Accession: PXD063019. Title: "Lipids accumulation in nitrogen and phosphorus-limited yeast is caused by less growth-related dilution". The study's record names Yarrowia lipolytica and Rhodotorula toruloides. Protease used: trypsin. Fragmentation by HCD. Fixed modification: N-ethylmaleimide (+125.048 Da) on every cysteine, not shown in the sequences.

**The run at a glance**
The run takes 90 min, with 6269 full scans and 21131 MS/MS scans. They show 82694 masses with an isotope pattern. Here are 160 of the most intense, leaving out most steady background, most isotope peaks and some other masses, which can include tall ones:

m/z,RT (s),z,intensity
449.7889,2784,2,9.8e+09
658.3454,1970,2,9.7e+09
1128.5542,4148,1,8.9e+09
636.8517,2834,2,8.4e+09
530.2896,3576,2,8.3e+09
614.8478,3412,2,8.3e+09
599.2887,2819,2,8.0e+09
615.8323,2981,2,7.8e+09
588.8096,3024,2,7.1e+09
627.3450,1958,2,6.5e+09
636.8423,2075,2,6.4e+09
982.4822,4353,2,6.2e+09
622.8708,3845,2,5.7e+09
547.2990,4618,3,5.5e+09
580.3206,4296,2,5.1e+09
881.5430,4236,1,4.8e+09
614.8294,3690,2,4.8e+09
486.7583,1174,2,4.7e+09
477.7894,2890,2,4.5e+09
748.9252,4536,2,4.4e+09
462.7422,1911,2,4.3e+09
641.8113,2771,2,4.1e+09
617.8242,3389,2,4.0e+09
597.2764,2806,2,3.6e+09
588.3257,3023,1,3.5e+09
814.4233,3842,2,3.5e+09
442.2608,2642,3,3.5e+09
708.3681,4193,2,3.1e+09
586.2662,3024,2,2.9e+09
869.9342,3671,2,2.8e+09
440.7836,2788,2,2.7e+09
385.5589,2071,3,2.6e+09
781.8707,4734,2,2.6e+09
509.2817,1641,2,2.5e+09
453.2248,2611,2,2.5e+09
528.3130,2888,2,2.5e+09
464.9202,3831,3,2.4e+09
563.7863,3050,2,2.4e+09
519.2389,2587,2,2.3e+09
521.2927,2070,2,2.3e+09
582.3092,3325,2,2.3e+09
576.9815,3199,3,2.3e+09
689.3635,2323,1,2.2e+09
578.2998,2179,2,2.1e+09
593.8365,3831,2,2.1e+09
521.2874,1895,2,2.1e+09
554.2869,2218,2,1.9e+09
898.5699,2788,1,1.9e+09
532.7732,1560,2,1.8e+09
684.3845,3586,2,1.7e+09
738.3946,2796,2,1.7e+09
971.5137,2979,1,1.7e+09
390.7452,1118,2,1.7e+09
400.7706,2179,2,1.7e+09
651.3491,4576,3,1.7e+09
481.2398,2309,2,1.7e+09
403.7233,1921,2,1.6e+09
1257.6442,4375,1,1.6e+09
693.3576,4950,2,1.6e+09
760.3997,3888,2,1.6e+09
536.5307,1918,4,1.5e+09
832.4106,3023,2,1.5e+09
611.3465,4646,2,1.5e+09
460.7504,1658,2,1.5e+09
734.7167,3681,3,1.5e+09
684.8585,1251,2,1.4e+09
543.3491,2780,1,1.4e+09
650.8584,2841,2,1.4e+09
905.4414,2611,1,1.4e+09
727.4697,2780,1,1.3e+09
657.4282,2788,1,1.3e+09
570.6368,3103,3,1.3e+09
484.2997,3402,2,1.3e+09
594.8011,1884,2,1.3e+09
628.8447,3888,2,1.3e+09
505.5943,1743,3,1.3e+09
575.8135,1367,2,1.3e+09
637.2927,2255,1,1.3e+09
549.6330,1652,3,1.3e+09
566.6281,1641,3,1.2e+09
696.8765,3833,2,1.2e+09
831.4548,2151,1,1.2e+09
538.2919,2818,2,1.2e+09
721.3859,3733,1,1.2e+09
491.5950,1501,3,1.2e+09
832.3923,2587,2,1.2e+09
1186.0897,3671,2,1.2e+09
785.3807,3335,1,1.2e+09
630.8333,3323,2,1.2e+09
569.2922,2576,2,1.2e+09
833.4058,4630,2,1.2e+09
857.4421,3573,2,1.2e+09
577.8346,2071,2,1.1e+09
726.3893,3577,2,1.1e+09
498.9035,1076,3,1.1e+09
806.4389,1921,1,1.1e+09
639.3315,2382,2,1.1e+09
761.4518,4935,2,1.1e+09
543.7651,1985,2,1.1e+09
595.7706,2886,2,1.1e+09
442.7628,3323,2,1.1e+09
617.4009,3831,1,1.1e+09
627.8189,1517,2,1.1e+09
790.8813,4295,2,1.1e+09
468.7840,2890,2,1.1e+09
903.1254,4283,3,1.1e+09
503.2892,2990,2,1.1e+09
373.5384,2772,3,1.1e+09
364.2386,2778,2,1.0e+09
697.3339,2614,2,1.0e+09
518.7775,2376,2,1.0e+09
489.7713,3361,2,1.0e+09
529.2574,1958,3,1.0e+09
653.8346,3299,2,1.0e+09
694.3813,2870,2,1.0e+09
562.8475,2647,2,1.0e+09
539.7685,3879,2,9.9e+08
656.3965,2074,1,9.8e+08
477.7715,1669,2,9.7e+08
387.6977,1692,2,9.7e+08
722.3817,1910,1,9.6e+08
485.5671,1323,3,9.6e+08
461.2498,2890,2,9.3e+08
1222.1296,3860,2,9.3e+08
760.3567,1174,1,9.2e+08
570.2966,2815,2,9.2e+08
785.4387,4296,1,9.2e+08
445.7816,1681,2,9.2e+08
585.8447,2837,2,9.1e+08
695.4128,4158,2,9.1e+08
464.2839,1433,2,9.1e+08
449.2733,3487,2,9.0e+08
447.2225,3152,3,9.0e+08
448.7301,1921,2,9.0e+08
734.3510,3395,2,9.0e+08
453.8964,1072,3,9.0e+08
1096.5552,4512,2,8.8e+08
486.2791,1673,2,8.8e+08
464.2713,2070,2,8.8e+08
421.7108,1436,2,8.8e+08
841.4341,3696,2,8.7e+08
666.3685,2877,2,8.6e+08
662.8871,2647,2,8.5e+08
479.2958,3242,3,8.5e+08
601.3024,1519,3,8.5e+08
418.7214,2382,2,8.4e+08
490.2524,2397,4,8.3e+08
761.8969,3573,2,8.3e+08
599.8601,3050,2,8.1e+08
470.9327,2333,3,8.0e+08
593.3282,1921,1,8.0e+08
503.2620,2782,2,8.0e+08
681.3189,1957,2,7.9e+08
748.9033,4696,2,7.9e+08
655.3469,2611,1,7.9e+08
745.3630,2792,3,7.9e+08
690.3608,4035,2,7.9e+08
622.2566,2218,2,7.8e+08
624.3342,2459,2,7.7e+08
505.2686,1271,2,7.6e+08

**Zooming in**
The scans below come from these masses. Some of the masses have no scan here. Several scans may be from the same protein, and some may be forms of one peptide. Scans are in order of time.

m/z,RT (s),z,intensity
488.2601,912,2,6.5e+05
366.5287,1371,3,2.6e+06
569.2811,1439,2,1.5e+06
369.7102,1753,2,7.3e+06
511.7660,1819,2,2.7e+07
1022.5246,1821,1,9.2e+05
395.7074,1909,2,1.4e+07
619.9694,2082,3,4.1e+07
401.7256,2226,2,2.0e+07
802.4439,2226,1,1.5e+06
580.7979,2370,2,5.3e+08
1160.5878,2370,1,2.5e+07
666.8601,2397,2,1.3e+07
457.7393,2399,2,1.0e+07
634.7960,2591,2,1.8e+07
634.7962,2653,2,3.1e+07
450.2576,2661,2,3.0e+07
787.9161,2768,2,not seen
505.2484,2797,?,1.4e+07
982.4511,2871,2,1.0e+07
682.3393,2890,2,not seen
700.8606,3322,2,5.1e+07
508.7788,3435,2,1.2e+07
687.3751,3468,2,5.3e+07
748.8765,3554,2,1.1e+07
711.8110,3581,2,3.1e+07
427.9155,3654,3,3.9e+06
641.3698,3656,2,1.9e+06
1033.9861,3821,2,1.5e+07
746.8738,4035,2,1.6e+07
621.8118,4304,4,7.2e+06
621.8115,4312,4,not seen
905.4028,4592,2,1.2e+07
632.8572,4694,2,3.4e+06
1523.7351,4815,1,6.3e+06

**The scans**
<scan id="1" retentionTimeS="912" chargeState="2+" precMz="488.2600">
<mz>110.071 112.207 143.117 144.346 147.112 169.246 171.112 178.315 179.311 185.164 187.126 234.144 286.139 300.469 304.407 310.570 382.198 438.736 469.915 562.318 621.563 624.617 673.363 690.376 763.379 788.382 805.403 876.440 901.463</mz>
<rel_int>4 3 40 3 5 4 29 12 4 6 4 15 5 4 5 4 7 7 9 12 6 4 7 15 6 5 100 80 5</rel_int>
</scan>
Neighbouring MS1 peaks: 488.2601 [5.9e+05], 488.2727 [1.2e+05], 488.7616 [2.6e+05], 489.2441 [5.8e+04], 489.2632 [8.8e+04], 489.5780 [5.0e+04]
Proposed sequence: VADQNTISK - 0.85
Protein: RNA helicase (FGENESH: predicted gene_10.263, A0A0K3CM74)
Identified fragments: a2+ 143.117 | y1+ 147.112 | b2+ 171.112 | y2+ 234.144 | b3+ 286.139 | y5+ 562.318 | y6+ 690.376 | y7-NH3+ 788.382 | y7+ 805.403 | y8+ 876.440

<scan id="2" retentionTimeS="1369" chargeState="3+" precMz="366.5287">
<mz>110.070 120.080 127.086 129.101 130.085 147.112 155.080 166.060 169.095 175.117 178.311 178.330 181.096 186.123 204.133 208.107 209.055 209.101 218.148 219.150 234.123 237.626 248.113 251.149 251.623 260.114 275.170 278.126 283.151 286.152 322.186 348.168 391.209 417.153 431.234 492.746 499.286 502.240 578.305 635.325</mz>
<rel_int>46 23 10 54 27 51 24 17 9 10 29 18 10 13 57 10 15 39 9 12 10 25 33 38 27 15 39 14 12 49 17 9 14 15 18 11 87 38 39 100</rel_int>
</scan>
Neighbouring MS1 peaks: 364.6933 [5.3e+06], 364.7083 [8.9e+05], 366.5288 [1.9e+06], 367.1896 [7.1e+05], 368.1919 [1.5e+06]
Proposed sequence: none found

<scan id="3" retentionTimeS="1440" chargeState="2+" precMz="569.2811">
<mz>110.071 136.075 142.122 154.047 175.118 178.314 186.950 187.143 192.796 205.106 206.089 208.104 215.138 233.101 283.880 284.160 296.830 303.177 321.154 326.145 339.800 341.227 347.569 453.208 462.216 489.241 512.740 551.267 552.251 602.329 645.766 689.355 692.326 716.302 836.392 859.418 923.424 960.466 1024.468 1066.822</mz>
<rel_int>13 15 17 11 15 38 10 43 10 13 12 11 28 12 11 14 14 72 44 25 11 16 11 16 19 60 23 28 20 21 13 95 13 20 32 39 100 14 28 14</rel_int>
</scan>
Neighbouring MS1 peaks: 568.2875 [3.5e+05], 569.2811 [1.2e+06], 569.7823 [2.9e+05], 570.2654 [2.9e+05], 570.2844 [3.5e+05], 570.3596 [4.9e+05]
Proposed sequence: ITSM(ox)SIADQR - 0.99
Protein: RNA helicase (FGENESH: predicted gene_10.263, A0A0K3CM74)
Identified fragments: y1+ 175.118 | a2+ 187.143 | b2+ 215.138 | b3-H2O+ 284.160 | y2+ 303.177 | y8-H2O++ 453.208 | y8++ 462.216 | y4+ 489.241 | y9++ 512.740 | y5+ 602.329 | y6+ 689.355 | y7+ 836.392 | y8+ 923.424 | y9-CH4SO+ 960.466 | y9+ 1024.468

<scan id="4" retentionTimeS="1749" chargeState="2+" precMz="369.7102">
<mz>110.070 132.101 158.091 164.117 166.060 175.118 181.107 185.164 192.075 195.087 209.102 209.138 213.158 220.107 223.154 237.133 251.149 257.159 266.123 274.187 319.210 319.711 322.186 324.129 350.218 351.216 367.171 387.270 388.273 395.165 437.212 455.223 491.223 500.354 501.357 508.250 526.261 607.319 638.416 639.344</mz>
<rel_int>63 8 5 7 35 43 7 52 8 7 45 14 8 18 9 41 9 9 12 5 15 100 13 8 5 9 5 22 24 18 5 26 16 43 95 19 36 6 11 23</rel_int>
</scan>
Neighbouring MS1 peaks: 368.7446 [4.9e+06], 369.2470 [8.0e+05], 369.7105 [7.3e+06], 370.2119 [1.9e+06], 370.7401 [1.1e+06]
Proposed sequence: VIAHGEL - 0.65
Protein: Transcription factor hoxa13 (AAT19DRAFT_8668, A0A2T0AHZ7), if the peptide is right
Identified fragments: imm. H 110.070 | y1+ 132.101 | a2+ 185.164 | b2+ 213.158 | int(AHG) 266.123 | int(IAH) 322.186 | int(HGE) 324.129 | int(AHGE) 395.165 | y4-H2O+ 437.212 | y4+ 455.223 | y5-H2O+ 508.250 | y5+ 526.261 | b6+ 607.319 | y6+ 639.344

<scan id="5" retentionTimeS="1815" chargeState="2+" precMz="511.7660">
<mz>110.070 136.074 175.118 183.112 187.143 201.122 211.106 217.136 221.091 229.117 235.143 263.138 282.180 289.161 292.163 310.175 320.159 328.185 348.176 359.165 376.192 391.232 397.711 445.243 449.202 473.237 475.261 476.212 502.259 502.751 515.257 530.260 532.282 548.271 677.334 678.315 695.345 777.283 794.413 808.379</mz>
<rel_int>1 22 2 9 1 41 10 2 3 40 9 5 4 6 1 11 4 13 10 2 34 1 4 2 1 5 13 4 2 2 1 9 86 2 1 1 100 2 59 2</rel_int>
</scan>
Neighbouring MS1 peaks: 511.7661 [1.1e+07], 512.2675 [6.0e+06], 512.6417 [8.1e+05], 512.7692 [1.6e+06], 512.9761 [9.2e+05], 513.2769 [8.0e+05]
Proposed sequence: EVVYGVSGGR - 0.99
Protein: Acyl-CoA dehydrogenase/oxidase, N-terminal and middle domain-containing protein (FGENESH: predicted gene_1.710, A0A0K3C5B5)
Identified fragments: imm. Y 136.074 | y1+ 175.118 | a2+ 201.122 | b2-H2O+ 211.106 | int(YG) 221.091 | b2+ 229.117 | int(VY-CO) 235.143 | int(VY) 263.138 | y3+ 289.161 | b3-H2O+ 310.175 | int(VYG) 320.159 | b3+ 328.185 | y7++ 348.176 | y4-NH3+ 359.165 | y4+ 376.192 | y8++ 397.711 | b4-H2O+ 473.237 | y5+ 475.261 | y6-NH3+ 515.257 | b5-H2O+ 530.260 | y6+ 532.282 | b5+ 548.271 | y7-H2O+ 677.334 | y7-NH3+ 678.315 | y7+ 695.345 | y8+ 794.413

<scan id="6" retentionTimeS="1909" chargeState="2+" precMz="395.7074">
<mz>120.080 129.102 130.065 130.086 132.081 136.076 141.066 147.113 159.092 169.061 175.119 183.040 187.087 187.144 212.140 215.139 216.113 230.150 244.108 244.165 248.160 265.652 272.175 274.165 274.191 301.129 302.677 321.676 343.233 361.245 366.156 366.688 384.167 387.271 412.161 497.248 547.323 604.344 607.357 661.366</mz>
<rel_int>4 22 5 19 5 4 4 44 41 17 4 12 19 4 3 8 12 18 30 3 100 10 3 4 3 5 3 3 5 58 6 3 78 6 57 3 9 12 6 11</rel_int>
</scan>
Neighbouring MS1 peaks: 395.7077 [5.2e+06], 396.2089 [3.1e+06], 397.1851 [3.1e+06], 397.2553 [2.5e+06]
Proposed sequence: EGGWITK - 0.95
Protein: Uncharacterized protein (FGENESH: predicted gene_7.525, A0A0K3CF08)
Identified fragments: y1-H2O+ 129.102 | y1-NH3+ 130.086 | y1+ 147.113 | imm. W 159.092 | b2-H2O+ 169.061 | int(IT-CO) 187.144 | int(IT) 215.139 | int(GW-CO) 216.113 | y2-H2O+ 230.150 | int(GW) 244.108 | y2+ 248.160 | y4-NH3++ 265.652 | y4++ 274.165 | int(GGW) 301.129 | y5++ 302.677 | y3-H2O+ 343.233 | y3+ 361.245 | b4-H2O+ 412.161 | y4+ 547.323 | y5+ 604.344 | y6+ 661.366

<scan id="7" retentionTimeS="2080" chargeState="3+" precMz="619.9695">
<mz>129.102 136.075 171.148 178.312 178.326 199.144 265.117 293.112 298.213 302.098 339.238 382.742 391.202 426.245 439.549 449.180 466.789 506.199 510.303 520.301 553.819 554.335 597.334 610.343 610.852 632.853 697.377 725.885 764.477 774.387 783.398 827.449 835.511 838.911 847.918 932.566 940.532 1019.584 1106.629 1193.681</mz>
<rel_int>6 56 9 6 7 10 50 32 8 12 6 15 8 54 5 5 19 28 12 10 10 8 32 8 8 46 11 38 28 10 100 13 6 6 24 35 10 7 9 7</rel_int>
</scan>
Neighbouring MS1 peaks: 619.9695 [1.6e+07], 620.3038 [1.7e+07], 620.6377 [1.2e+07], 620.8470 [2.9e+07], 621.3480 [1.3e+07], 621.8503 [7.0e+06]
Proposed sequence: YEDGEASSSPAPIKPPGR - 0.99
Protein: Uncharacterized protein (FGENESH: predicted gene_7.525, A0A0K3CF08)
Identified fragments: imm. Y 136.075 | a2+ 265.117 | b2+ 293.112 | int(EDG) 302.098 | int(PIK) 339.238 | y7++ 382.742 | y4+ 426.245 | y9++ 466.789 | y10++ 510.303 | y11++ 553.819 | y5+ 554.335 | y12++ 597.334 | y13++ 632.853 | y14++ 697.377 | y15++ 725.885 | y7+ 764.477 | y16-H2O++ 774.387 | y16++ 783.398 | y8+ 835.511 | y17-H2O++ 838.911 | y17++ 847.918 | y9+ 932.566 | y11+ 1106.629

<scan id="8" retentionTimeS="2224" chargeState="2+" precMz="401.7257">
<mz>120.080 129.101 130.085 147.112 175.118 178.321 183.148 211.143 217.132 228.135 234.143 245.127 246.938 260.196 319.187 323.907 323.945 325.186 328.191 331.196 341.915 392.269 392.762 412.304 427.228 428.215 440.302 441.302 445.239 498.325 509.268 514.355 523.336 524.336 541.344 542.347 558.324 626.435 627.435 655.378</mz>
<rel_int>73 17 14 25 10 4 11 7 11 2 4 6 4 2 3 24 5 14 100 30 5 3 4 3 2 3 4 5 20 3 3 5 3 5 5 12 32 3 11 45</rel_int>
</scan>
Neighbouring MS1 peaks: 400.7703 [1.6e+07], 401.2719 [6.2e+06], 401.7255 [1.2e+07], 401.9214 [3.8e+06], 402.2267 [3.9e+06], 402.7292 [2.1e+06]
Proposed sequence: FPLNPSK - 0.98
Protein: serine--tRNA ligase (FGENESH: predicted gene_5.419, A0A0K3CDM1)
Identified fragments: imm. F 120.080 | y1-H2O+ 129.101 | y1-NH3+ 130.085 | y1+ 147.112 | int(PL-CO) 183.148 | int(PL) 211.143 | a2+ 217.132 | int(LN) 228.135 | y2+ 234.143 | b2+ 245.127 | y6-H2O++ 319.187 | int(PLN) 325.186 | y6++ 328.191 | y3+ 331.196 | y4-H2O+ 427.228 | y4-NH3+ 428.215 | y4+ 445.239 | int(PLNPS) 509.268 | y5+ 558.324 | y6+ 655.378

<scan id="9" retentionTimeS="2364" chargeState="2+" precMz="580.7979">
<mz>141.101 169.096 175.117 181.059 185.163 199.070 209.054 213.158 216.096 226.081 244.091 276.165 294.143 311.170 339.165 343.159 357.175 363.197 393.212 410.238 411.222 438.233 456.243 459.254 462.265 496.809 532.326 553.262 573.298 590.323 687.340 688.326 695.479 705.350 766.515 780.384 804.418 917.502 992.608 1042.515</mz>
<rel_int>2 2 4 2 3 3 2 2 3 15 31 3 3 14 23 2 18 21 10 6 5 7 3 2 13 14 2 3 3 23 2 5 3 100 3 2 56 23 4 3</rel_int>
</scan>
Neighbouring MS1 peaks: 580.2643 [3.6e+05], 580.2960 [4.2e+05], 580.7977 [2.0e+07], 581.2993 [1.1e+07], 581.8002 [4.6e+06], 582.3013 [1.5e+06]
Proposed sequence: ENLVDQVSTR - 0.99
Protein: Carbamoyl phosphate synthase arginine-specific small chain (FGENESH: predicted gene_3.481, A0A0K3C8U1)
Identified fragments: y1+ 175.117 | int(LV-CO) 185.163 | int(LV) 213.158 | a2+ 216.096 | b2-H2O+ 226.081 | b2+ 244.091 | y2+ 276.165 | b3-H2O+ 339.165 | int(VDQ) 343.159 | b3+ 357.175 | y3+ 363.197 | b4-H2O+ 438.233 | b4+ 456.243 | y8++ 459.254 | y4+ 462.265 | b5-H2O+ 553.262 | y5-NH3+ 573.298 | y5+ 590.323 | y6-H2O+ 687.340 | y6-NH3+ 688.326 | y6+ 705.350 | b7-H2O+ 780.384 | y7+ 804.418 | y8+ 917.502

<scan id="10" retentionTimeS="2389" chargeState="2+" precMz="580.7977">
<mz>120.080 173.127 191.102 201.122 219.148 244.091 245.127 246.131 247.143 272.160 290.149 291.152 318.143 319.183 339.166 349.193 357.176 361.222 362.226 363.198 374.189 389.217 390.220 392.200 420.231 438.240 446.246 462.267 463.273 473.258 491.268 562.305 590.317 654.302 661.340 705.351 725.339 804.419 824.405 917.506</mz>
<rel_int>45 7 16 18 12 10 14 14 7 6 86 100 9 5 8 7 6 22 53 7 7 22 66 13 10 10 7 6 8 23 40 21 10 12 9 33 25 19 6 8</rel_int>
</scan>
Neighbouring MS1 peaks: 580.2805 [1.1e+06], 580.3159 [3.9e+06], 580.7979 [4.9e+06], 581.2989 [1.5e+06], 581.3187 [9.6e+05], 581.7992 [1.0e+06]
The same precursor as scan 9 and at about the same time. The peaks in common include scan 9's b2+, b3+, y3+, y4+, y5+, y6+, y7+ and y8+.
Proposed sequence: ENLVDQVSTR - 0.90
Protein: Carbamoyl phosphate synthase arginine-specific small chain (FGENESH: predicted gene_3.481, A0A0K3C8U1)
Identified fragments: b2+ 244.091 | b3-H2O+ 339.166 | b3+ 357.176 | y3+ 363.198 | b4-H2O+ 438.240 | y4+ 462.267 | y5+ 590.317 | y6+ 705.351 | y7+ 804.419 | y8+ 917.506

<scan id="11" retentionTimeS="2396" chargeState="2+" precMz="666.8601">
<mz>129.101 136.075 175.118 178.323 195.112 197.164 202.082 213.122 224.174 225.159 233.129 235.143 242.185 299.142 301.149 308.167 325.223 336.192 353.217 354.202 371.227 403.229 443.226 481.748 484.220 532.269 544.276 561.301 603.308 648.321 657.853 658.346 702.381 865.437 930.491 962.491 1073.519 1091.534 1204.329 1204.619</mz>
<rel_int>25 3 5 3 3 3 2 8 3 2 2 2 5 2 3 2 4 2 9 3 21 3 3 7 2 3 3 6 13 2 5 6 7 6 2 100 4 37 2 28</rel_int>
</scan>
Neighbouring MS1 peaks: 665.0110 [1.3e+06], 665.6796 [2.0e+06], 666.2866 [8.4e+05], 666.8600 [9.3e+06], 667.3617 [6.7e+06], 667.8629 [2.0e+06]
Proposed sequence: KLEPYVAEVER - 0.99
Protein: Transcription factor hoxa13 (AAT19DRAFT_8668, A0A2T0AHZ7)
Identified fragments: imm. Y 136.075 | y1+ 175.118 | b2-H2O+ 224.174 | b2-NH3+ 225.159 | b2+ 242.185 | b3-H2O+ 353.217 | b3-NH3+ 354.202 | b3+ 371.227 | y3+ 403.229 | y8++ 481.748 | y4+ 532.269 | y5+ 603.308 | precursor-H2O++ 657.853 | precursor-NH3++ 658.346 | y6+ 702.381 | y7+ 865.437 | b8+ 930.491 | y8+ 962.491 | y9-H2O+ 1073.519 | y9+ 1091.534 | y10+ 1204.619

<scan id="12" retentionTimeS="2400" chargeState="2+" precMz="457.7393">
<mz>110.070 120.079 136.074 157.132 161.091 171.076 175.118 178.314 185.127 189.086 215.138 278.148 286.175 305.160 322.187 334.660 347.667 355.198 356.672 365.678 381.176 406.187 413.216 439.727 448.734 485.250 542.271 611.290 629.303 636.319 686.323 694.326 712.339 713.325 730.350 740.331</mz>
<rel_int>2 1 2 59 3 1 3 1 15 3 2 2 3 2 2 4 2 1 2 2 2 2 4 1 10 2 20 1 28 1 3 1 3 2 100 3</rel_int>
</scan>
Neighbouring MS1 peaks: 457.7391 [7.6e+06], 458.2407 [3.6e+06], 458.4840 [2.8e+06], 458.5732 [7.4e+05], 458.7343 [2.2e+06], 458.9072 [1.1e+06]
Proposed sequence: AITSGYFR - 0.99
Protein: RNA helicase (FGENESH: predicted gene_10.263, A0A0K3CM74)
Identified fragments: imm. F 120.079 | imm. Y 136.074 | a2+ 157.132 | int(TS-CO) 161.091 | int(TS-H2O) 171.076 | y1+ 175.118 | b2+ 185.127 | int(TS) 189.086 | int(IT) 215.138 | b3+ 286.175 | y2-NH3+ 305.160 | y2+ 322.187 | b4-H2O+ 355.198 | y6-H2O++ 356.672 | y6++ 365.678 | y7-H2O++ 413.216 | precursor-H2O++ 448.734 | y3+ 485.250 | y4+ 542.271 | y5-H2O+ 611.290 | y5+ 629.303 | y6-H2O+ 712.339 | y6-NH3+ 713.325 | y6+ 730.350

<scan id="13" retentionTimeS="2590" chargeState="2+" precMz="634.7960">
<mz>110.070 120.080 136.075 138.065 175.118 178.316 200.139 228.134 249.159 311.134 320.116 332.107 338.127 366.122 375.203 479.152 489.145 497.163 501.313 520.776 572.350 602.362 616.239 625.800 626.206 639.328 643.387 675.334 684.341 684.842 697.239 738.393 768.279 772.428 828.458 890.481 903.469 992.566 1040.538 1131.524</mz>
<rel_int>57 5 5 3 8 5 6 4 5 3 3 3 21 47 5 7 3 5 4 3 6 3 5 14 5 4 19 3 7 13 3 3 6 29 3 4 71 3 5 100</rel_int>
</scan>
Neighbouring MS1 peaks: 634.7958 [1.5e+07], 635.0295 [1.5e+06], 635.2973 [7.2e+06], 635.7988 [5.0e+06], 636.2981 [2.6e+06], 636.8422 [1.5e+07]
Proposed sequence: HCMEAALNVR - 0.99
Protein: Carbamoyl phosphate synthase arginine-specific small chain (FGENESH: predicted gene_3.481, A0A0K3C8U1)
Identified fragments: imm. H 110.070 | y1+ 175.118 | int(LN-CO) 200.139 | int(LN) 228.134 | a2+ 338.127 | b2+ 366.122 | b3-H2O+ 479.152 | int(CME) 489.145 | b3+ 497.163 | y4+ 501.313 | y5+ 572.350 | b4+ 626.206 | y6+ 643.387 | b5+ 697.239 | b6+ 768.279 | y7+ 772.428 | y8+ 903.469 | y9+ 1131.524

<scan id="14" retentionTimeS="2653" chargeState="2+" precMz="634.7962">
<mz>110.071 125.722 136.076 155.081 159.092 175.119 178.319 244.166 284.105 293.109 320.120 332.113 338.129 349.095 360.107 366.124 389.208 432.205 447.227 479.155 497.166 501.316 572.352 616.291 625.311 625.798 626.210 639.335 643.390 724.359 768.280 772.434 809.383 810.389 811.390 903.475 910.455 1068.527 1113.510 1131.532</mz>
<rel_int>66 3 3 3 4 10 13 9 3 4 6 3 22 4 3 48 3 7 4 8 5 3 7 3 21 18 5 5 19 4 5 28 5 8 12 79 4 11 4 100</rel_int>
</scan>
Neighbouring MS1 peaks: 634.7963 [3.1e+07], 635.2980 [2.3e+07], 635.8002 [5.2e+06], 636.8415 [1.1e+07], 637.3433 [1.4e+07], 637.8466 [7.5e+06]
Same precursor as scan 13. Shared peaks include scan 13's b6+, y1+, y4+, y5+, y6+, y7+, y8+ and y9+.
Proposed sequence: HCMEAALNVR - 0.99
Protein: Carbamoyl phosphate synthase arginine-specific small chain (FGENESH: predicted gene_3.481, A0A0K3C8U1)
Identified fragments: imm. H 110.071 | y1+ 175.119 | int(CM-CO) 332.113 | a2+ 338.129 | int(CM) 360.107 | b2+ 366.124 | b3-H2O+ 479.155 | b3+ 497.166 | y4+ 501.316 | y5+ 572.352 | precursor-H2O++ 625.798 | b4+ 626.210 | y6+ 643.390 | b6+ 768.280 | y7+ 772.434 | y8+ 903.475 | y9+ 1131.532

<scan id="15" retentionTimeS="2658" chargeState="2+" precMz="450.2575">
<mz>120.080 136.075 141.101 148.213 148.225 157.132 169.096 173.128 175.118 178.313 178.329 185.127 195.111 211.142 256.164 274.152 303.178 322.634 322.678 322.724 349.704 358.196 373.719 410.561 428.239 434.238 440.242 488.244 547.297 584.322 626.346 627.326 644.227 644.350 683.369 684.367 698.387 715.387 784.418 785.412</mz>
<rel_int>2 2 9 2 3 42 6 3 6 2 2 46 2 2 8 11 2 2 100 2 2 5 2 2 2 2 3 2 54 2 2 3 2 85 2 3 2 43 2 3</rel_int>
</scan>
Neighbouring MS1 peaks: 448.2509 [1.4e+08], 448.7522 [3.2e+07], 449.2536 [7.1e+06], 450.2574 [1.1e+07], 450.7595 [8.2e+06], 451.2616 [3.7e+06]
Proposed sequence: ALAPPFQR - 0.85
Protein: Uncharacterized protein (FGENESH: predicted gene_7.525, A0A0K3CF08)
Identified fragments: imm. F 120.080 | int(AP-CO) 141.101 | a2+ 157.132 | int(AP) 169.096 | y1+ 175.118 | b2+ 185.127 | int(PP) 195.111 | b3+ 256.164 | y4++ 274.152 | y2+ 303.178 | y5++ 322.678 | y6++ 358.196 | y4+ 547.297 | y5-NH3+ 627.326 | y5+ 644.350 | y6+ 715.387

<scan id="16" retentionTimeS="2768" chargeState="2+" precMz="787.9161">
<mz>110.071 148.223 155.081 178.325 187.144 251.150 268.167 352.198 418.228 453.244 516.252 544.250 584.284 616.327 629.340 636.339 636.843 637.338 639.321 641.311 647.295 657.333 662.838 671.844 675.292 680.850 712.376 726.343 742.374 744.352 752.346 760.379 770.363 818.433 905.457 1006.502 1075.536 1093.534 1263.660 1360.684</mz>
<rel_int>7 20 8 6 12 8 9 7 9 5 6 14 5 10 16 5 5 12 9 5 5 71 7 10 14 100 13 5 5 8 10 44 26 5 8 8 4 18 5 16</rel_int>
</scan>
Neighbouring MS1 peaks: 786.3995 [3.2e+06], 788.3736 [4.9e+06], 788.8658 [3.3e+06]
Proposed sequence: TIPGLSTSTTPTPSSK - 0.99
Protein: FGENESH: predicted gene_6.413 protein (FGENESH: predicted gene_6.413, A0A0K3CGG2)
Identified fragments: a2+ 187.144 | int(IPG) 268.167 | y4+ 418.228 | y6+ 616.327 | y14-H2O++ 671.844 | y14++ 680.850 | y9+ 905.457 | y10+ 1006.502 | y11+ 1093.534 | y14+ 1360.684

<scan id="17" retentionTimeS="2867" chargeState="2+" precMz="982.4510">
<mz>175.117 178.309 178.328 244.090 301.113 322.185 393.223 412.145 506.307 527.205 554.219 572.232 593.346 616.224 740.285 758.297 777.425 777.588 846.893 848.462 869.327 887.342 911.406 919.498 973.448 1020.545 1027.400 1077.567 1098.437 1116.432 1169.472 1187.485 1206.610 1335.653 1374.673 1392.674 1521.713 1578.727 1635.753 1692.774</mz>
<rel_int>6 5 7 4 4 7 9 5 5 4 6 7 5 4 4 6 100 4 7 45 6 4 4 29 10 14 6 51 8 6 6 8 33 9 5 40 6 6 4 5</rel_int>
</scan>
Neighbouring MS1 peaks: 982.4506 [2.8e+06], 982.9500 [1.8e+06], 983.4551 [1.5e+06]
Proposed sequence: AAEGGGEGEEGTAAPSSLAFR - 0.99
Protein: Mitochondrial escape protein 2 (FGENESH: predicted gene_4.71, A0A0K3C9K6)
Identified fragments: y1+ 175.117 | int(EGG) 244.090 | int(EGGG) 301.113 | y2+ 322.185 | y3+ 393.223 | y4+ 506.307 | b7-H2O+ 554.219 | b7+ 572.232 | y5+ 593.346 | b9-H2O+ 740.285 | b9+ 758.297 | y7+ 777.425 | y18++ 846.893 | y8+ 848.462 | b10-H2O+ 869.327 | b10+ 887.342 | y19++ 911.406 | y9+ 919.498 | precursor-H2O++ 973.448 | y10+ 1020.545 | b12-H2O+ 1027.400 | y11+ 1077.567 | b13-H2O+ 1098.437 | b13+ 1116.432 | b14-H2O+ 1169.472 | b14+ 1187.485 | y12+ 1206.610 | y13+ 1335.653 | y14-H2O+ 1374.673 | y14+ 1392.674 | y15+ 1521.713 | y16+ 1578.727 | y17+ 1635.753 | y18+ 1692.774

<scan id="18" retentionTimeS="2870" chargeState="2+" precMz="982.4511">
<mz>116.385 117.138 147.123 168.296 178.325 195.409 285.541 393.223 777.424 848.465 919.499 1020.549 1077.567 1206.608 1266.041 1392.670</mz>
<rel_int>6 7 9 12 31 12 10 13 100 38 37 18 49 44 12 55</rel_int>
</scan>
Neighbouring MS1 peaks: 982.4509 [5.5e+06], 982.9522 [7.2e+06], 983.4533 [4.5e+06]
Same precursor as scan 17 and at about the same time. Recurring here: that scan's y3+, y7+, y8+, y9+, y10+, y11+, y12+ and y14+.
Proposed sequence: AAEGGGEGEEGTAAPSSLAFR - 0.90
Protein: Mitochondrial escape protein 2 (FGENESH: predicted gene_4.71, A0A0K3C9K6)
Identified fragments: y3+ 393.223 | y7+ 777.424 | y8+ 848.465 | y9+ 919.499 | y10+ 1020.549 | y11+ 1077.567 | y12+ 1206.608 | y14+ 1392.670

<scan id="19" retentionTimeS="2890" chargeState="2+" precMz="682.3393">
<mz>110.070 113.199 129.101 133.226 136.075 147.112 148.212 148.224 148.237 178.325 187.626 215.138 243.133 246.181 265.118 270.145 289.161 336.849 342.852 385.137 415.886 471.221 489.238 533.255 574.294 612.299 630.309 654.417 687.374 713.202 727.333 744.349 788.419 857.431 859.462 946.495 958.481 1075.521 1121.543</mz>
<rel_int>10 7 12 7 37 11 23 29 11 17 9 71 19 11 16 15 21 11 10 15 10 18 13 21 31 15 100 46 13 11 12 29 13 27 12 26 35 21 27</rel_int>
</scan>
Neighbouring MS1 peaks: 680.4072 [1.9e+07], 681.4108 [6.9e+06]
Proposed sequence: EIYTLNPDGDVK - 0.99
Protein: Carbamoyl phosphate synthase arginine-specific small chain (FGENESH: predicted gene_3.481, A0A0K3C8U1)
Identified fragments: y1-H2O+ 129.101 | imm. Y 136.075 | y1+ 147.112 | a2+ 215.138 | b2+ 243.133 | y2+ 246.181 | int(YT) 265.118 | int(PDGD) 385.137 | b4-H2O+ 489.238 | y5+ 533.255 | y6-H2O+ 612.299 | y6+ 630.309 | y7+ 744.349 | y8+ 857.431 | y9+ 958.481 | y10+ 1121.543

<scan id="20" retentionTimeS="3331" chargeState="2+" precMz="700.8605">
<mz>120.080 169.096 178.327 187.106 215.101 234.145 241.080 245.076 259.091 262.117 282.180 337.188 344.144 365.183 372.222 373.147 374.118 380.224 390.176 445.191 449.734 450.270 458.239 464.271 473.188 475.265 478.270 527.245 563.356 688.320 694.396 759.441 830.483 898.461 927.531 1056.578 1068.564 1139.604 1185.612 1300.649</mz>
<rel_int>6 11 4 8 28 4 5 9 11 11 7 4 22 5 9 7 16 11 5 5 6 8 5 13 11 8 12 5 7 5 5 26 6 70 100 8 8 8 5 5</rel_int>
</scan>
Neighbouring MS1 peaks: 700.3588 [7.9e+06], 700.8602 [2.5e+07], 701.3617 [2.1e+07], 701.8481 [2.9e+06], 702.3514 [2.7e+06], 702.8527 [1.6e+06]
Proposed sequence: FNAGLPLSNDPAGK - 0.90
Protein: 2-hydroxyacid dehydrogenase (AAT19DRAFT_12051, A0A2T0AF63)
Identified fragments: imm. F 120.080 | y2-NH3+ 187.106 | b2+ 262.117 | y4+ 372.222 | b4-NH3+ 373.147 | b4+ 390.176 | y9++ 449.734 | int(PLSND) 527.245 | y7+ 688.320 | y9+ 898.461 | y11+ 1068.564 | y12+ 1139.604
Likely co-fragmented peptide: VDEEPAPAIIMSK, charge 2, m/z 700.36; its peaks: b2+ 215.101 | y2+ 234.145 | b3+ 344.144 | y3+ 365.183 | b4+ 473.188 | y4+ 478.270 | y7+ 759.441 | y8+ 830.483 | y9+ 927.531 | y10+ 1056.578 | y11+ 1185.612 | y12+ 1300.649

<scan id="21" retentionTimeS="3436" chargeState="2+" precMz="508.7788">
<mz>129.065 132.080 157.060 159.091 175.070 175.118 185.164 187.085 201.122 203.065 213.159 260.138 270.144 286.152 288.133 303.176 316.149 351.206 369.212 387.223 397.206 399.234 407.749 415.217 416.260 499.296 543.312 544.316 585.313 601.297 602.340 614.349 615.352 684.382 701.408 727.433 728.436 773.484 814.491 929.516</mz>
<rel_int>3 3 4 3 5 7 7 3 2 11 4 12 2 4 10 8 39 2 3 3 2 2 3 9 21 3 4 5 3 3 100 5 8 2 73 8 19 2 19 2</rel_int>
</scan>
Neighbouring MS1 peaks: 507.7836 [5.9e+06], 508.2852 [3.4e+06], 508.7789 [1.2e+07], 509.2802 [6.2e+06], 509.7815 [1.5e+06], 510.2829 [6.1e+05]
Proposed sequence: SDIVWLQR - 0.99
Protein: 3'-5' exonuclease domain-containing protein (FGENESH: predicted gene_2.234, A0A0K3C696)
Identified fragments: imm. W 159.091 | a2+ 175.070 | y1+ 175.118 | int(IV-CO) 185.164 | b2+ 203.065 | int(IV) 213.159 | y2-NH3+ 286.152 | y2+ 303.176 | b3+ 316.149 | y5++ 351.206 | a4+ 387.223 | b4-H2O+ 397.206 | y3-NH3+ 399.234 | y6++ 407.749 | b4+ 415.217 | y3+ 416.260 | y4-NH3+ 585.313 | b5+ 601.297 | y4+ 602.340 | y5-NH3+ 684.382 | y5+ 701.408 | y6+ 814.491 | y7+ 929.516

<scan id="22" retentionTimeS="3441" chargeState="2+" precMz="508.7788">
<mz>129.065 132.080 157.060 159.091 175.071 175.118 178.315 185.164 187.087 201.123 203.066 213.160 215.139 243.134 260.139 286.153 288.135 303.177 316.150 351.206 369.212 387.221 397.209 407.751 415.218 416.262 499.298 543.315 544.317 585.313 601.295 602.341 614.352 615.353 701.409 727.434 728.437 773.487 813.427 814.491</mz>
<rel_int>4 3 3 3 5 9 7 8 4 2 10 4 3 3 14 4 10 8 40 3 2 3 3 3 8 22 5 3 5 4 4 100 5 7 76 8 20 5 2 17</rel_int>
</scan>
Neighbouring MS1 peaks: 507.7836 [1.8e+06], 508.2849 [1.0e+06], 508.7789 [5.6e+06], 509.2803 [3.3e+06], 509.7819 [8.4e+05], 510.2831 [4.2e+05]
The same precursor as scan 21 and at about the same time. Shared peaks include that scan's y1+, y2+, y3+, y4+, y5+, y5++, y6+ and y6++.
Proposed sequence: SDIVWLQR - 0.99
Protein: 3'-5' exonuclease domain-containing protein (FGENESH: predicted gene_2.234, A0A0K3C696)
Identified fragments: imm. W 159.091 | a2+ 175.071 | y1+ 175.118 | int(IV-CO) 185.164 | b2+ 203.066 | int(IV) 213.160 | y2-NH3+ 286.153 | y2+ 303.177 | b3+ 316.150 | y5++ 351.206 | a4+ 387.221 | b4-H2O+ 397.209 | y6++ 407.751 | b4+ 415.218 | y3+ 416.262 | y4-NH3+ 585.313 | b5+ 601.295 | y4+ 602.341 | y5+ 701.409 | y6+ 814.491

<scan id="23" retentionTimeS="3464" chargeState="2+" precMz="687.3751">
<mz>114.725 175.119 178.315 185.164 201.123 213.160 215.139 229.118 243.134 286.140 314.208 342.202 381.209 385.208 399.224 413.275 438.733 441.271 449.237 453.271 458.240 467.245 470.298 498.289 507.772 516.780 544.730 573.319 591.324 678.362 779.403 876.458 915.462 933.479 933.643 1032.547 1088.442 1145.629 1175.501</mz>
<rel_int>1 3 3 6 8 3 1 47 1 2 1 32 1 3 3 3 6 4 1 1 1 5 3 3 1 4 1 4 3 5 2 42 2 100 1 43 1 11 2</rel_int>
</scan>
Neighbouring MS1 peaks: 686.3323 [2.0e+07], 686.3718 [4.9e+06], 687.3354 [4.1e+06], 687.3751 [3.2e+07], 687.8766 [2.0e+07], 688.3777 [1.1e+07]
Proposed sequence: VEIVGPTSSMVVR - 0.99
Protein: Mitochondrial escape protein 2 (FGENESH: predicted gene_4.71, A0A0K3C9K6)
Identified fragments: y1+ 175.119 | int(IV-CO) 185.164 | a2+ 201.123 | int(IV) 213.160 | int(EI-CO) 215.139 | b2+ 229.118 | int(EI) 243.134 | int(PTS) 286.140 | a3+ 314.208 | b3+ 342.202 | int(EIVG) 399.224 | a4+ 413.275 | y8++ 438.733 | b4+ 441.271 | y9-H2O++ 458.240 | y9++ 467.245 | a5+ 470.298 | b5+ 498.289 | y10-H2O++ 507.772 | y10++ 516.780 | y11++ 573.319 | y5+ 591.324 | y6+ 678.362 | y7+ 779.403 | y8+ 876.458 | y9-H2O+ 915.462 | y9+ 933.479 | y10+ 1032.547 | y11+ 1145.629

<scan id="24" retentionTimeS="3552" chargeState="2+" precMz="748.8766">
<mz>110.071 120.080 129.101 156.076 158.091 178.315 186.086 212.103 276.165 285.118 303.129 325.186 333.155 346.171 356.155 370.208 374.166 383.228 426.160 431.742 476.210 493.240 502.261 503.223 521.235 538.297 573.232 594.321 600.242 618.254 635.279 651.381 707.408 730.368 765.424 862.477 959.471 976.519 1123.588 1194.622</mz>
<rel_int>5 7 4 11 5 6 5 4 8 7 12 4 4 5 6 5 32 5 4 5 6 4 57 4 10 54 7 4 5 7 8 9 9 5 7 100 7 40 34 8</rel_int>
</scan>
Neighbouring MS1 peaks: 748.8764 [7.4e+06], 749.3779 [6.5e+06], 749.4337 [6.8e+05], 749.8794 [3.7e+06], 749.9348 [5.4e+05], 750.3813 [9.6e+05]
Proposed sequence: STNAFNPNLPATLH - 0.99
Protein: Carbamoyl phosphate synthase arginine-specific small chain (FGENESH: predicted gene_3.481, A0A0K3C8U1)
Identified fragments: imm. H 110.071 | imm. F 120.080 | y1+ 156.076 | int(NA-CO) 158.091 | int(NA) 186.086 | int(NP) 212.103 | b3-H2O+ 285.118 | b3+ 303.129 | int(PNL) 325.186 | int(NAF) 333.155 | a4+ 346.171 | b4-H2O+ 356.155 | y3+ 370.208 | b4+ 374.166 | int(LPAT) 383.228 | y8++ 431.742 | a5+ 493.240 | b5-H2O+ 503.223 | b5+ 521.235 | y5+ 538.297 | int(PNLPAT) 594.321 | b6-NH3+ 618.254 | b6+ 635.279 | y6+ 651.381 | y7+ 765.424 | y8+ 862.477 | y9+ 976.519 | y10+ 1123.588 | y11+ 1194.622

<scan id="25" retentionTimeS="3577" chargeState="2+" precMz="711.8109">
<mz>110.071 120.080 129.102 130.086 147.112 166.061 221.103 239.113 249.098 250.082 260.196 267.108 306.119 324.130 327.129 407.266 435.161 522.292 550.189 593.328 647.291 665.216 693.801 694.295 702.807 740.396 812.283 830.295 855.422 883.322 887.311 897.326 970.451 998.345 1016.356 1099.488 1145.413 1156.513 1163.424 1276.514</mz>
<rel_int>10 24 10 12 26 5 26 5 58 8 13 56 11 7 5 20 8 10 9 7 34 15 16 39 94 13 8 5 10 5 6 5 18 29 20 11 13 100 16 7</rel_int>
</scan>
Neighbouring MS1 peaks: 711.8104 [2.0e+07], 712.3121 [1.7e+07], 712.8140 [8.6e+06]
Proposed sequence: EHGEDDFADFIK - 0.99
Protein: Transcription factor hoxa13 (AAT19DRAFT_8668, A0A2T0AHZ7)
Identified fragments: imm. H 110.071 | imm. F 120.080 | y1-H2O+ 129.102 | y1-NH3+ 130.086 | y1+ 147.112 | a2+ 239.113 | b2-H2O+ 249.098 | y2+ 260.196 | b2+ 267.108 | b3-H2O+ 306.119 | b3+ 324.130 | y3+ 407.266 | b4-H2O+ 435.161 | y4+ 522.292 | b5-H2O+ 550.189 | y5+ 593.328 | y11++ 647.291 | b6-H2O+ 665.216 | precursor-H2O++ 702.807 | y6+ 740.396 | b7-H2O+ 812.283 | b7+ 830.295 | y7+ 855.422 | b8-H2O+ 883.322 | y8+ 970.451 | b9-H2O+ 998.345 | b9+ 1016.356 | y9+ 1099.488 | b10-H2O+ 1145.413 | y10+ 1156.513 | b10+ 1163.424 | b11+ 1276.514

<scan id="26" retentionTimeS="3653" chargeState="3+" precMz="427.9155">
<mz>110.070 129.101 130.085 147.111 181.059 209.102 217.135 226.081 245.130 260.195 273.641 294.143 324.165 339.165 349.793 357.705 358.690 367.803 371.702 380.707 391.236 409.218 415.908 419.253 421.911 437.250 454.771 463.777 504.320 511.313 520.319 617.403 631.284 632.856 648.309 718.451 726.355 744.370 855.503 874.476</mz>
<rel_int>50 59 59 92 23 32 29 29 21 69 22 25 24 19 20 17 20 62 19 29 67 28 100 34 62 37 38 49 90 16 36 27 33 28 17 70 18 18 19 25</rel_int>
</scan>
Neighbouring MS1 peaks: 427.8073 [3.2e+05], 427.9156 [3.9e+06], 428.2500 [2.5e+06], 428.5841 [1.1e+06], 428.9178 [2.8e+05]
Proposed sequence: QNLAHTILMLK - 0.99
Protein: RNA helicase (FGENESH: predicted gene_10.263, A0A0K3CM74)
Identified fragments: imm. H 110.070 | y1-H2O+ 129.101 | y1-NH3+ 130.085 | y1+ 147.111 | int(AH) 209.102 | int(LM-CO) 217.135 | b2-NH3+ 226.081 | int(LM) 245.130 | y2+ 260.195 | b5-H2O++ 273.641 | b6-H2O++ 324.165 | b3-NH3+ 339.165 | b7-H2O++ 380.707 | y3+ 391.236 | b4-H2O+ 409.218 | y7-H2O++ 419.253 | precursor-H2O+++ 421.911 | b8-H2O++ 437.250 | y8-H2O++ 454.771 | y8++ 463.777 | y4+ 504.320 | y9-H2O++ 511.313 | y9++ 520.319 | y5+ 617.403 | b6-NH3+ 648.309 | y6+ 718.451 | y7+ 855.503 | b8-NH3+ 874.476

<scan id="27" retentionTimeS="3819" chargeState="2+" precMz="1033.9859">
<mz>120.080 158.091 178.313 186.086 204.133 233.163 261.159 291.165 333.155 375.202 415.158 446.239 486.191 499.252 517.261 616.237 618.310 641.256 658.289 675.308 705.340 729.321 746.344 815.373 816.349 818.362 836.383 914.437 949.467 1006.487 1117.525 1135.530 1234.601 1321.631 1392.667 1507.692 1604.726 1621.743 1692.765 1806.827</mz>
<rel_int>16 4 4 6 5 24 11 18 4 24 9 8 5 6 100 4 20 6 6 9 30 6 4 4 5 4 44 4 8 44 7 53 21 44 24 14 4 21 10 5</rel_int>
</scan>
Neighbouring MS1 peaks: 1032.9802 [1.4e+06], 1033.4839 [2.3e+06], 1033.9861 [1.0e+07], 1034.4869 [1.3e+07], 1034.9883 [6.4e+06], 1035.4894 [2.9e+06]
Proposed sequence: FINANDASVEGIMSTPESGK - 0.99
Protein: Carbamoyl phosphate synthase arginine-specific small chain (FGENESH: predicted gene_3.481, A0A0K3C8U1)
Identified fragments: imm. F 120.080 | int(NA-CO) 158.091 | int(NA) 186.086 | y2+ 204.133 | a2+ 233.163 | b2+ 261.159 | y3+ 291.165 | b3+ 375.202 | int(NAND) 415.158 | b4+ 446.239 | y5-H2O+ 499.252 | y5+ 517.261 | y6+ 618.310 | b6-NH3+ 658.289 | b6+ 675.308 | y7+ 705.340 | b7-NH3+ 729.321 | b7+ 746.344 | b8-H2O+ 815.373 | b8-NH3+ 816.349 | y8-H2O+ 818.362 | y8+ 836.383 | b9-H2O+ 914.437 | y9+ 949.467 | y10+ 1006.487 | y11-H2O+ 1117.525 | y11+ 1135.530 | y12+ 1234.601 | y13+ 1321.631 | y14+ 1392.667 | y15+ 1507.692 | y16-NH3+ 1604.726 | y16+ 1621.743 | y17+ 1692.765 | y18+ 1806.827

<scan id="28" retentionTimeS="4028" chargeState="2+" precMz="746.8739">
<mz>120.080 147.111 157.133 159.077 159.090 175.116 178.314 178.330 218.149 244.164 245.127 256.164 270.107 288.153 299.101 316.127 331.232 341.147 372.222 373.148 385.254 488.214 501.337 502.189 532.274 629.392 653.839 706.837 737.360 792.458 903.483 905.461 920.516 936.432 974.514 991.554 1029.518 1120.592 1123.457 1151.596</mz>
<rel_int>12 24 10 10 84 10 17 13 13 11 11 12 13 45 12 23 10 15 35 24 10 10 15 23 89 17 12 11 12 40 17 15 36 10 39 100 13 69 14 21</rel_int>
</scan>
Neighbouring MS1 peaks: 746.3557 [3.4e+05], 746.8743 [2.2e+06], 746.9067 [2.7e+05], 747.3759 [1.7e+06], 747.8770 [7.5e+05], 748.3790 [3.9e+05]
Proposed sequence: DAWEAQYQGLLAK - 0.99
Protein: Phosphoglycolate phosphatase (AAT19DRAFT_12038, A0A2T0AF37)
Identified fragments: y1+ 147.111 | a2+ 159.077 | imm. W 159.090 | y2+ 218.149 | int(WE) 316.127 | y3+ 331.232 | b3+ 373.148 | y5+ 501.337 | b4+ 502.189 | y6+ 629.392 | y11++ 653.839 | y7+ 792.458 | y8-NH3+ 903.483 | y8+ 920.516 | y9+ 991.554 | y10+ 1120.592

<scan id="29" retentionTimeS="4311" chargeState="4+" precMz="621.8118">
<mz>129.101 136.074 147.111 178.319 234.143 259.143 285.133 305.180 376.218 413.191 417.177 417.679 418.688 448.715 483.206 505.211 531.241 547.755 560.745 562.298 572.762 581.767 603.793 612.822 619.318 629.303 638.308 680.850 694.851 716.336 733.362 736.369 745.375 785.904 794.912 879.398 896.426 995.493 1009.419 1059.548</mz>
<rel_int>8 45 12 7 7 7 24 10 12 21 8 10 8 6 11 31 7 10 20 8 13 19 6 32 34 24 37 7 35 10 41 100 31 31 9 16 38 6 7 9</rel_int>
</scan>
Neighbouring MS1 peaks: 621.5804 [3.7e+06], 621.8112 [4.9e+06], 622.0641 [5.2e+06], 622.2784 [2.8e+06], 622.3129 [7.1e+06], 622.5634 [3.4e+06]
Proposed sequence: FHQPEGDHLTLLTVYNGWAASK - 0.99
Protein: RNA helicase (FGENESH: predicted gene_10.263, A0A0K3CM74)
Identified fragments: y1-H2O+ 129.101 | imm. Y 136.074 | y1+ 147.111 | y2+ 234.143 | b2+ 285.133 | y3+ 305.180 | y4+ 376.218 | b3+ 413.191 | y8++ 448.715 | b9++ 531.241 | y5+ 562.298 | b10-H2O++ 572.762 | b10++ 581.767 | y6+ 619.318 | b11-H2O++ 629.303 | b11++ 638.308 | b12++ 694.851 | y7-NH3+ 716.336 | y7+ 733.362 | b13-H2O++ 736.369 | b13++ 745.375 | b14-H2O++ 785.904 | b14++ 794.912 | y8-NH3+ 879.398 | y8+ 896.426 | y9+ 995.493

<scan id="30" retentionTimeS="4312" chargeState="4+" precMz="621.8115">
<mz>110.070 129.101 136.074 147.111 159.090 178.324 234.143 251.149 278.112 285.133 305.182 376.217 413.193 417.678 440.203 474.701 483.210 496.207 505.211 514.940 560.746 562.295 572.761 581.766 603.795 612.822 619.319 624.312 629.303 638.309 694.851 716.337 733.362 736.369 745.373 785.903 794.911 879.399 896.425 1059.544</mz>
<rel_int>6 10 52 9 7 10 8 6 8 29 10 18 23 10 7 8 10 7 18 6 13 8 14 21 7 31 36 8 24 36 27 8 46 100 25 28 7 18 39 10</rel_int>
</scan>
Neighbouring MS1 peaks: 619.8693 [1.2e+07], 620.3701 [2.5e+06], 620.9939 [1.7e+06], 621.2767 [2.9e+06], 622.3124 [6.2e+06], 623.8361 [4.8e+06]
The same precursor as scan 29 and at about the same time. Recurring here: scan 29's y1+, y2+, y3+, y4+, y5+, y6+, y7+ and y8+.
Proposed sequence: FHQPEGDHLTLLTVYNGWAASK - 0.99
Protein: RNA helicase (FGENESH: predicted gene_10.263, A0A0K3CM74)
Identified fragments: imm. H 110.070 | y1-H2O+ 129.101 | imm. Y 136.074 | y1+ 147.111 | imm. W 159.090 | y2+ 234.143 | int(HL) 251.149 | int(YN) 278.112 | b2+ 285.133 | y3+ 305.182 | y4+ 376.217 | b3+ 413.193 | y8-NH3++ 440.203 | b8++ 474.701 | y5+ 562.295 | b10-H2O++ 572.761 | b10++ 581.766 | y6+ 619.319 | b11-H2O++ 629.303 | b11++ 638.309 | b12++ 694.851 | y7-NH3+ 716.337 | y7+ 733.362 | b13-H2O++ 736.369 | b13++ 745.373 | b14-H2O++ 785.903 | b14++ 794.911 | y8-NH3+ 879.399 | y8+ 896.425

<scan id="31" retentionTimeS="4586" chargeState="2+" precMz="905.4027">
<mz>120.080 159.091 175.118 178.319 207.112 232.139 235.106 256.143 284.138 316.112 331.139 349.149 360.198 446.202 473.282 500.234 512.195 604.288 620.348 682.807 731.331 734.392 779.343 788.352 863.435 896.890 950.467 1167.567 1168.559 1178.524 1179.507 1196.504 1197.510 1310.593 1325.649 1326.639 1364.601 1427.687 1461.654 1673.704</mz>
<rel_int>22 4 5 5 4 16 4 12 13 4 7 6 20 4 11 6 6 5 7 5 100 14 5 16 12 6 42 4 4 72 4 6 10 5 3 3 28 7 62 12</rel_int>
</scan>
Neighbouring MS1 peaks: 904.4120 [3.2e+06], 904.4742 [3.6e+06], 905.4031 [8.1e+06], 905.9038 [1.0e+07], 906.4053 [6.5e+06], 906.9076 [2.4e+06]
Proposed sequence: FSNPWCSENFIQGR - 0.99
Protein: RNA helicase (FGENESH: predicted gene_10.263, A0A0K3CM74)
Identified fragments: imm. F 120.080 | imm. W 159.091 | y1+ 175.118 | a2+ 207.112 | y2+ 232.139 | b2+ 235.106 | int(PW-CO) 256.143 | int(PW) 284.138 | b3-H2O+ 331.139 | b3+ 349.149 | y3+ 360.198 | b4+ 446.202 | y4+ 473.282 | int(PWC) 512.195 | y5+ 620.348 | y10++ 682.807 | y11++ 731.331 | y6+ 734.392 | y12-H2O++ 779.343 | y12++ 788.352 | y7+ 863.435 | precursor-NH3++ 896.890 | y8+ 950.467 | y9+ 1178.524 | y10+ 1364.601 | y11+ 1461.654

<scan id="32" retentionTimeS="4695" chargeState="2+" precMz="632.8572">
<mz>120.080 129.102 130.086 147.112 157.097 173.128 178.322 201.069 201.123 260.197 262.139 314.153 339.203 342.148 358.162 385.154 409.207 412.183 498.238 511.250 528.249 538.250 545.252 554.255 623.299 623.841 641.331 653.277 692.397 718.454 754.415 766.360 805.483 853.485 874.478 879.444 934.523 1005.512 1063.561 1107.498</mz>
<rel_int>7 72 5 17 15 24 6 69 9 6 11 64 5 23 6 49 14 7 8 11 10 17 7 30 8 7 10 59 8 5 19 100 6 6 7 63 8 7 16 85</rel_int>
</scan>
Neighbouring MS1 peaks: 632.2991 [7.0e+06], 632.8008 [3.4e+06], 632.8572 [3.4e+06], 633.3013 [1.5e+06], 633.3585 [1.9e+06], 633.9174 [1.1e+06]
Relative to scan 26, the neutral mass is about 17.02 Da lighter. The peaks in common include that scan's y1+, y2+ and y6+.
Proposed sequence: (pyro)-QNLAHTILMLK - 0.90
Protein: RNA helicase (FGENESH: predicted gene_10.263, A0A0K3CM74)
Identified fragments: y1-H2O+ 129.102 | y1-NH3+ 130.086 | y1+ 147.112 | y2+ 260.197 | y6+ 718.454 | b8+ 874.478 | b9+ 1005.512

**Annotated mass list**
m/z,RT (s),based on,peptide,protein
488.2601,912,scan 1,VADQNTISK,RNA helicase (A0A0K3CM74)
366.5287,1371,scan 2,no label,-
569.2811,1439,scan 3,ITSM(ox)SIADQR,RNA helicase (A0A0K3CM74)
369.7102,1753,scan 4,VIAHGEL (uncertain),"Transcription factor hoxa13 (A0A2T0AHZ7), if the peptide is right"
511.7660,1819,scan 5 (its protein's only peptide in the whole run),EVVYGVSGGR,"Acyl-CoA dehydrogenase/oxidase, N-terminal and middle domain-containing protein (A0A0K3C5B5) (rests on one peptide)"
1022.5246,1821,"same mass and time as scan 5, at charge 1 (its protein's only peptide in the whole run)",EVVYGVSGGR,"Acyl-CoA dehydrogenase/oxidase, N-terminal and middle domain-containing protein (A0A0K3C5B5) (rests on one peptide)"
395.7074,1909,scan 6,EGGWITK,Uncharacterized protein (A0A0K3CF08)
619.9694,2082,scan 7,YEDGEASSSPAPIKPPGR,Uncharacterized protein (A0A0K3CF08)
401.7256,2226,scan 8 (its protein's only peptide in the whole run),FPLNPSK,serine--tRNA ligase (A0A0K3CDM1) (rests on one peptide)
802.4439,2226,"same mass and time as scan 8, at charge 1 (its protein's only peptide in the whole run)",FPLNPSK,serine--tRNA ligase (A0A0K3CDM1) (rests on one peptide)
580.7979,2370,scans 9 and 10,ENLVDQVSTR,Carbamoyl phosphate synthase arginine-specific small chain (A0A0K3C8U1)
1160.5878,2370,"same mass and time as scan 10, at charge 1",ENLVDQVSTR,Carbamoyl phosphate synthase arginine-specific small chain (A0A0K3C8U1)
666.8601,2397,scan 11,KLEPYVAEVER,Transcription factor hoxa13 (A0A2T0AHZ7)
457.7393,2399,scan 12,AITSGYFR,RNA helicase (A0A0K3CM74)
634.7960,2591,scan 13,HCMEAALNVR,Carbamoyl phosphate synthase arginine-specific small chain (A0A0K3C8U1)
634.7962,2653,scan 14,HCMEAALNVR,Carbamoyl phosphate synthase arginine-specific small chain (A0A0K3C8U1)
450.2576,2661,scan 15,ALAPPFQR,Uncharacterized protein (A0A0K3CF08)
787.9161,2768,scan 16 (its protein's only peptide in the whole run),TIPGLSTSTTPTPSSK,FGENESH: predicted gene_6.413 protein (A0A0K3CGG2) (rests on one peptide)
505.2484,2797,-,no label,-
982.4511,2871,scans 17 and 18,AAEGGGEGEEGTAAPSSLAFR,Mitochondrial escape protein 2 (A0A0K3C9K6)
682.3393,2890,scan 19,EIYTLNPDGDVK,Carbamoyl phosphate synthase arginine-specific small chain (A0A0K3C8U1)
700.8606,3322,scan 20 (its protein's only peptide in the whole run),FNAGLPLSNDPAGK,2-hydroxyacid dehydrogenase (A0A2T0AF63) (rests on one peptide)
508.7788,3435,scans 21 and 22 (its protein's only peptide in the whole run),SDIVWLQR,3'-5' exonuclease domain-containing protein (A0A0K3C696) (rests on one peptide)
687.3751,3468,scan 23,VEIVGPTSSMVVR,Mitochondrial escape protein 2 (A0A0K3C9K6)
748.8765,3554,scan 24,STNAFNPNLPATLH,Carbamoyl phosphate synthase arginine-specific small chain (A0A0K3C8U1)
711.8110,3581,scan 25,EHGEDDFADFIK,Transcription factor hoxa13 (A0A2T0AHZ7)
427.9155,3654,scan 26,QNLAHTILMLK,RNA helicase (A0A0K3CM74)
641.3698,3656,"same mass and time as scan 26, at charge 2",QNLAHTILMLK,RNA helicase (A0A0K3CM74)
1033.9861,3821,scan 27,FINANDASVEGIMSTPESGK,Carbamoyl phosphate synthase arginine-specific small chain (A0A0K3C8U1)
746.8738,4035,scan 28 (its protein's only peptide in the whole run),DAWEAQYQGLLAK,Phosphoglycolate phosphatase (A0A2T0AF37) (rests on one peptide)
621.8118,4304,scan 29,FHQPEGDHLTLLTVYNGWAASK,RNA helicase (A0A0K3CM74)
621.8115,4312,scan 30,FHQPEGDHLTLLTVYNGWAASK,RNA helicase (A0A0K3CM74)
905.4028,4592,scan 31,FSNPWCSENFIQGR,RNA helicase (A0A0K3CM74)
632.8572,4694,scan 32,(pyro)-QNLAHTILMLK,RNA helicase (A0A0K3CM74)
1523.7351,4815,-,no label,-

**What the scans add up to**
- Scans 1, 3, 12, 26, 29, 30, 31 and 32: 6 peptides of RNA helicase (FGENESH: predicted gene_10.263, A0A0K3CM74). These scans cover residues 557-566, 927-937, 1040-1075, 1111-1118 and 1188-1196 of its 1272 residues.
- Scans 6, 7 and 15: 3 peptides of Uncharacterized protein (FGENESH: predicted gene_7.525, A0A0K3CF08). These scans cover residues 172-178, 246-263 and 294-301 of its 660 residues.
- Scans 9, 10, 13, 14, 19, 24 and 27: 5 peptides of Carbamoyl phosphate synthase arginine-specific small chain (FGENESH: predicted gene_3.481, A0A0K3C8U1). These scans cover residues 29-42, 200-221, 274-283 and 364-383 of its 441 residues.
- Scans 11 and 25: 2 peptides of Transcription factor hoxa13 (AAT19DRAFT_8668, A0A2T0AHZ7). These scans cover residues 161-171 and 383-394 of its 1104 residues. Scan 4 may belong here too.
- Scans 17, 18 and 23: 2 peptides of Mitochondrial escape protein 2 (FGENESH: predicted gene_4.71, A0A0K3C9K6). These scans cover residues 479-499 and 1929-1941 of its 2286 residues.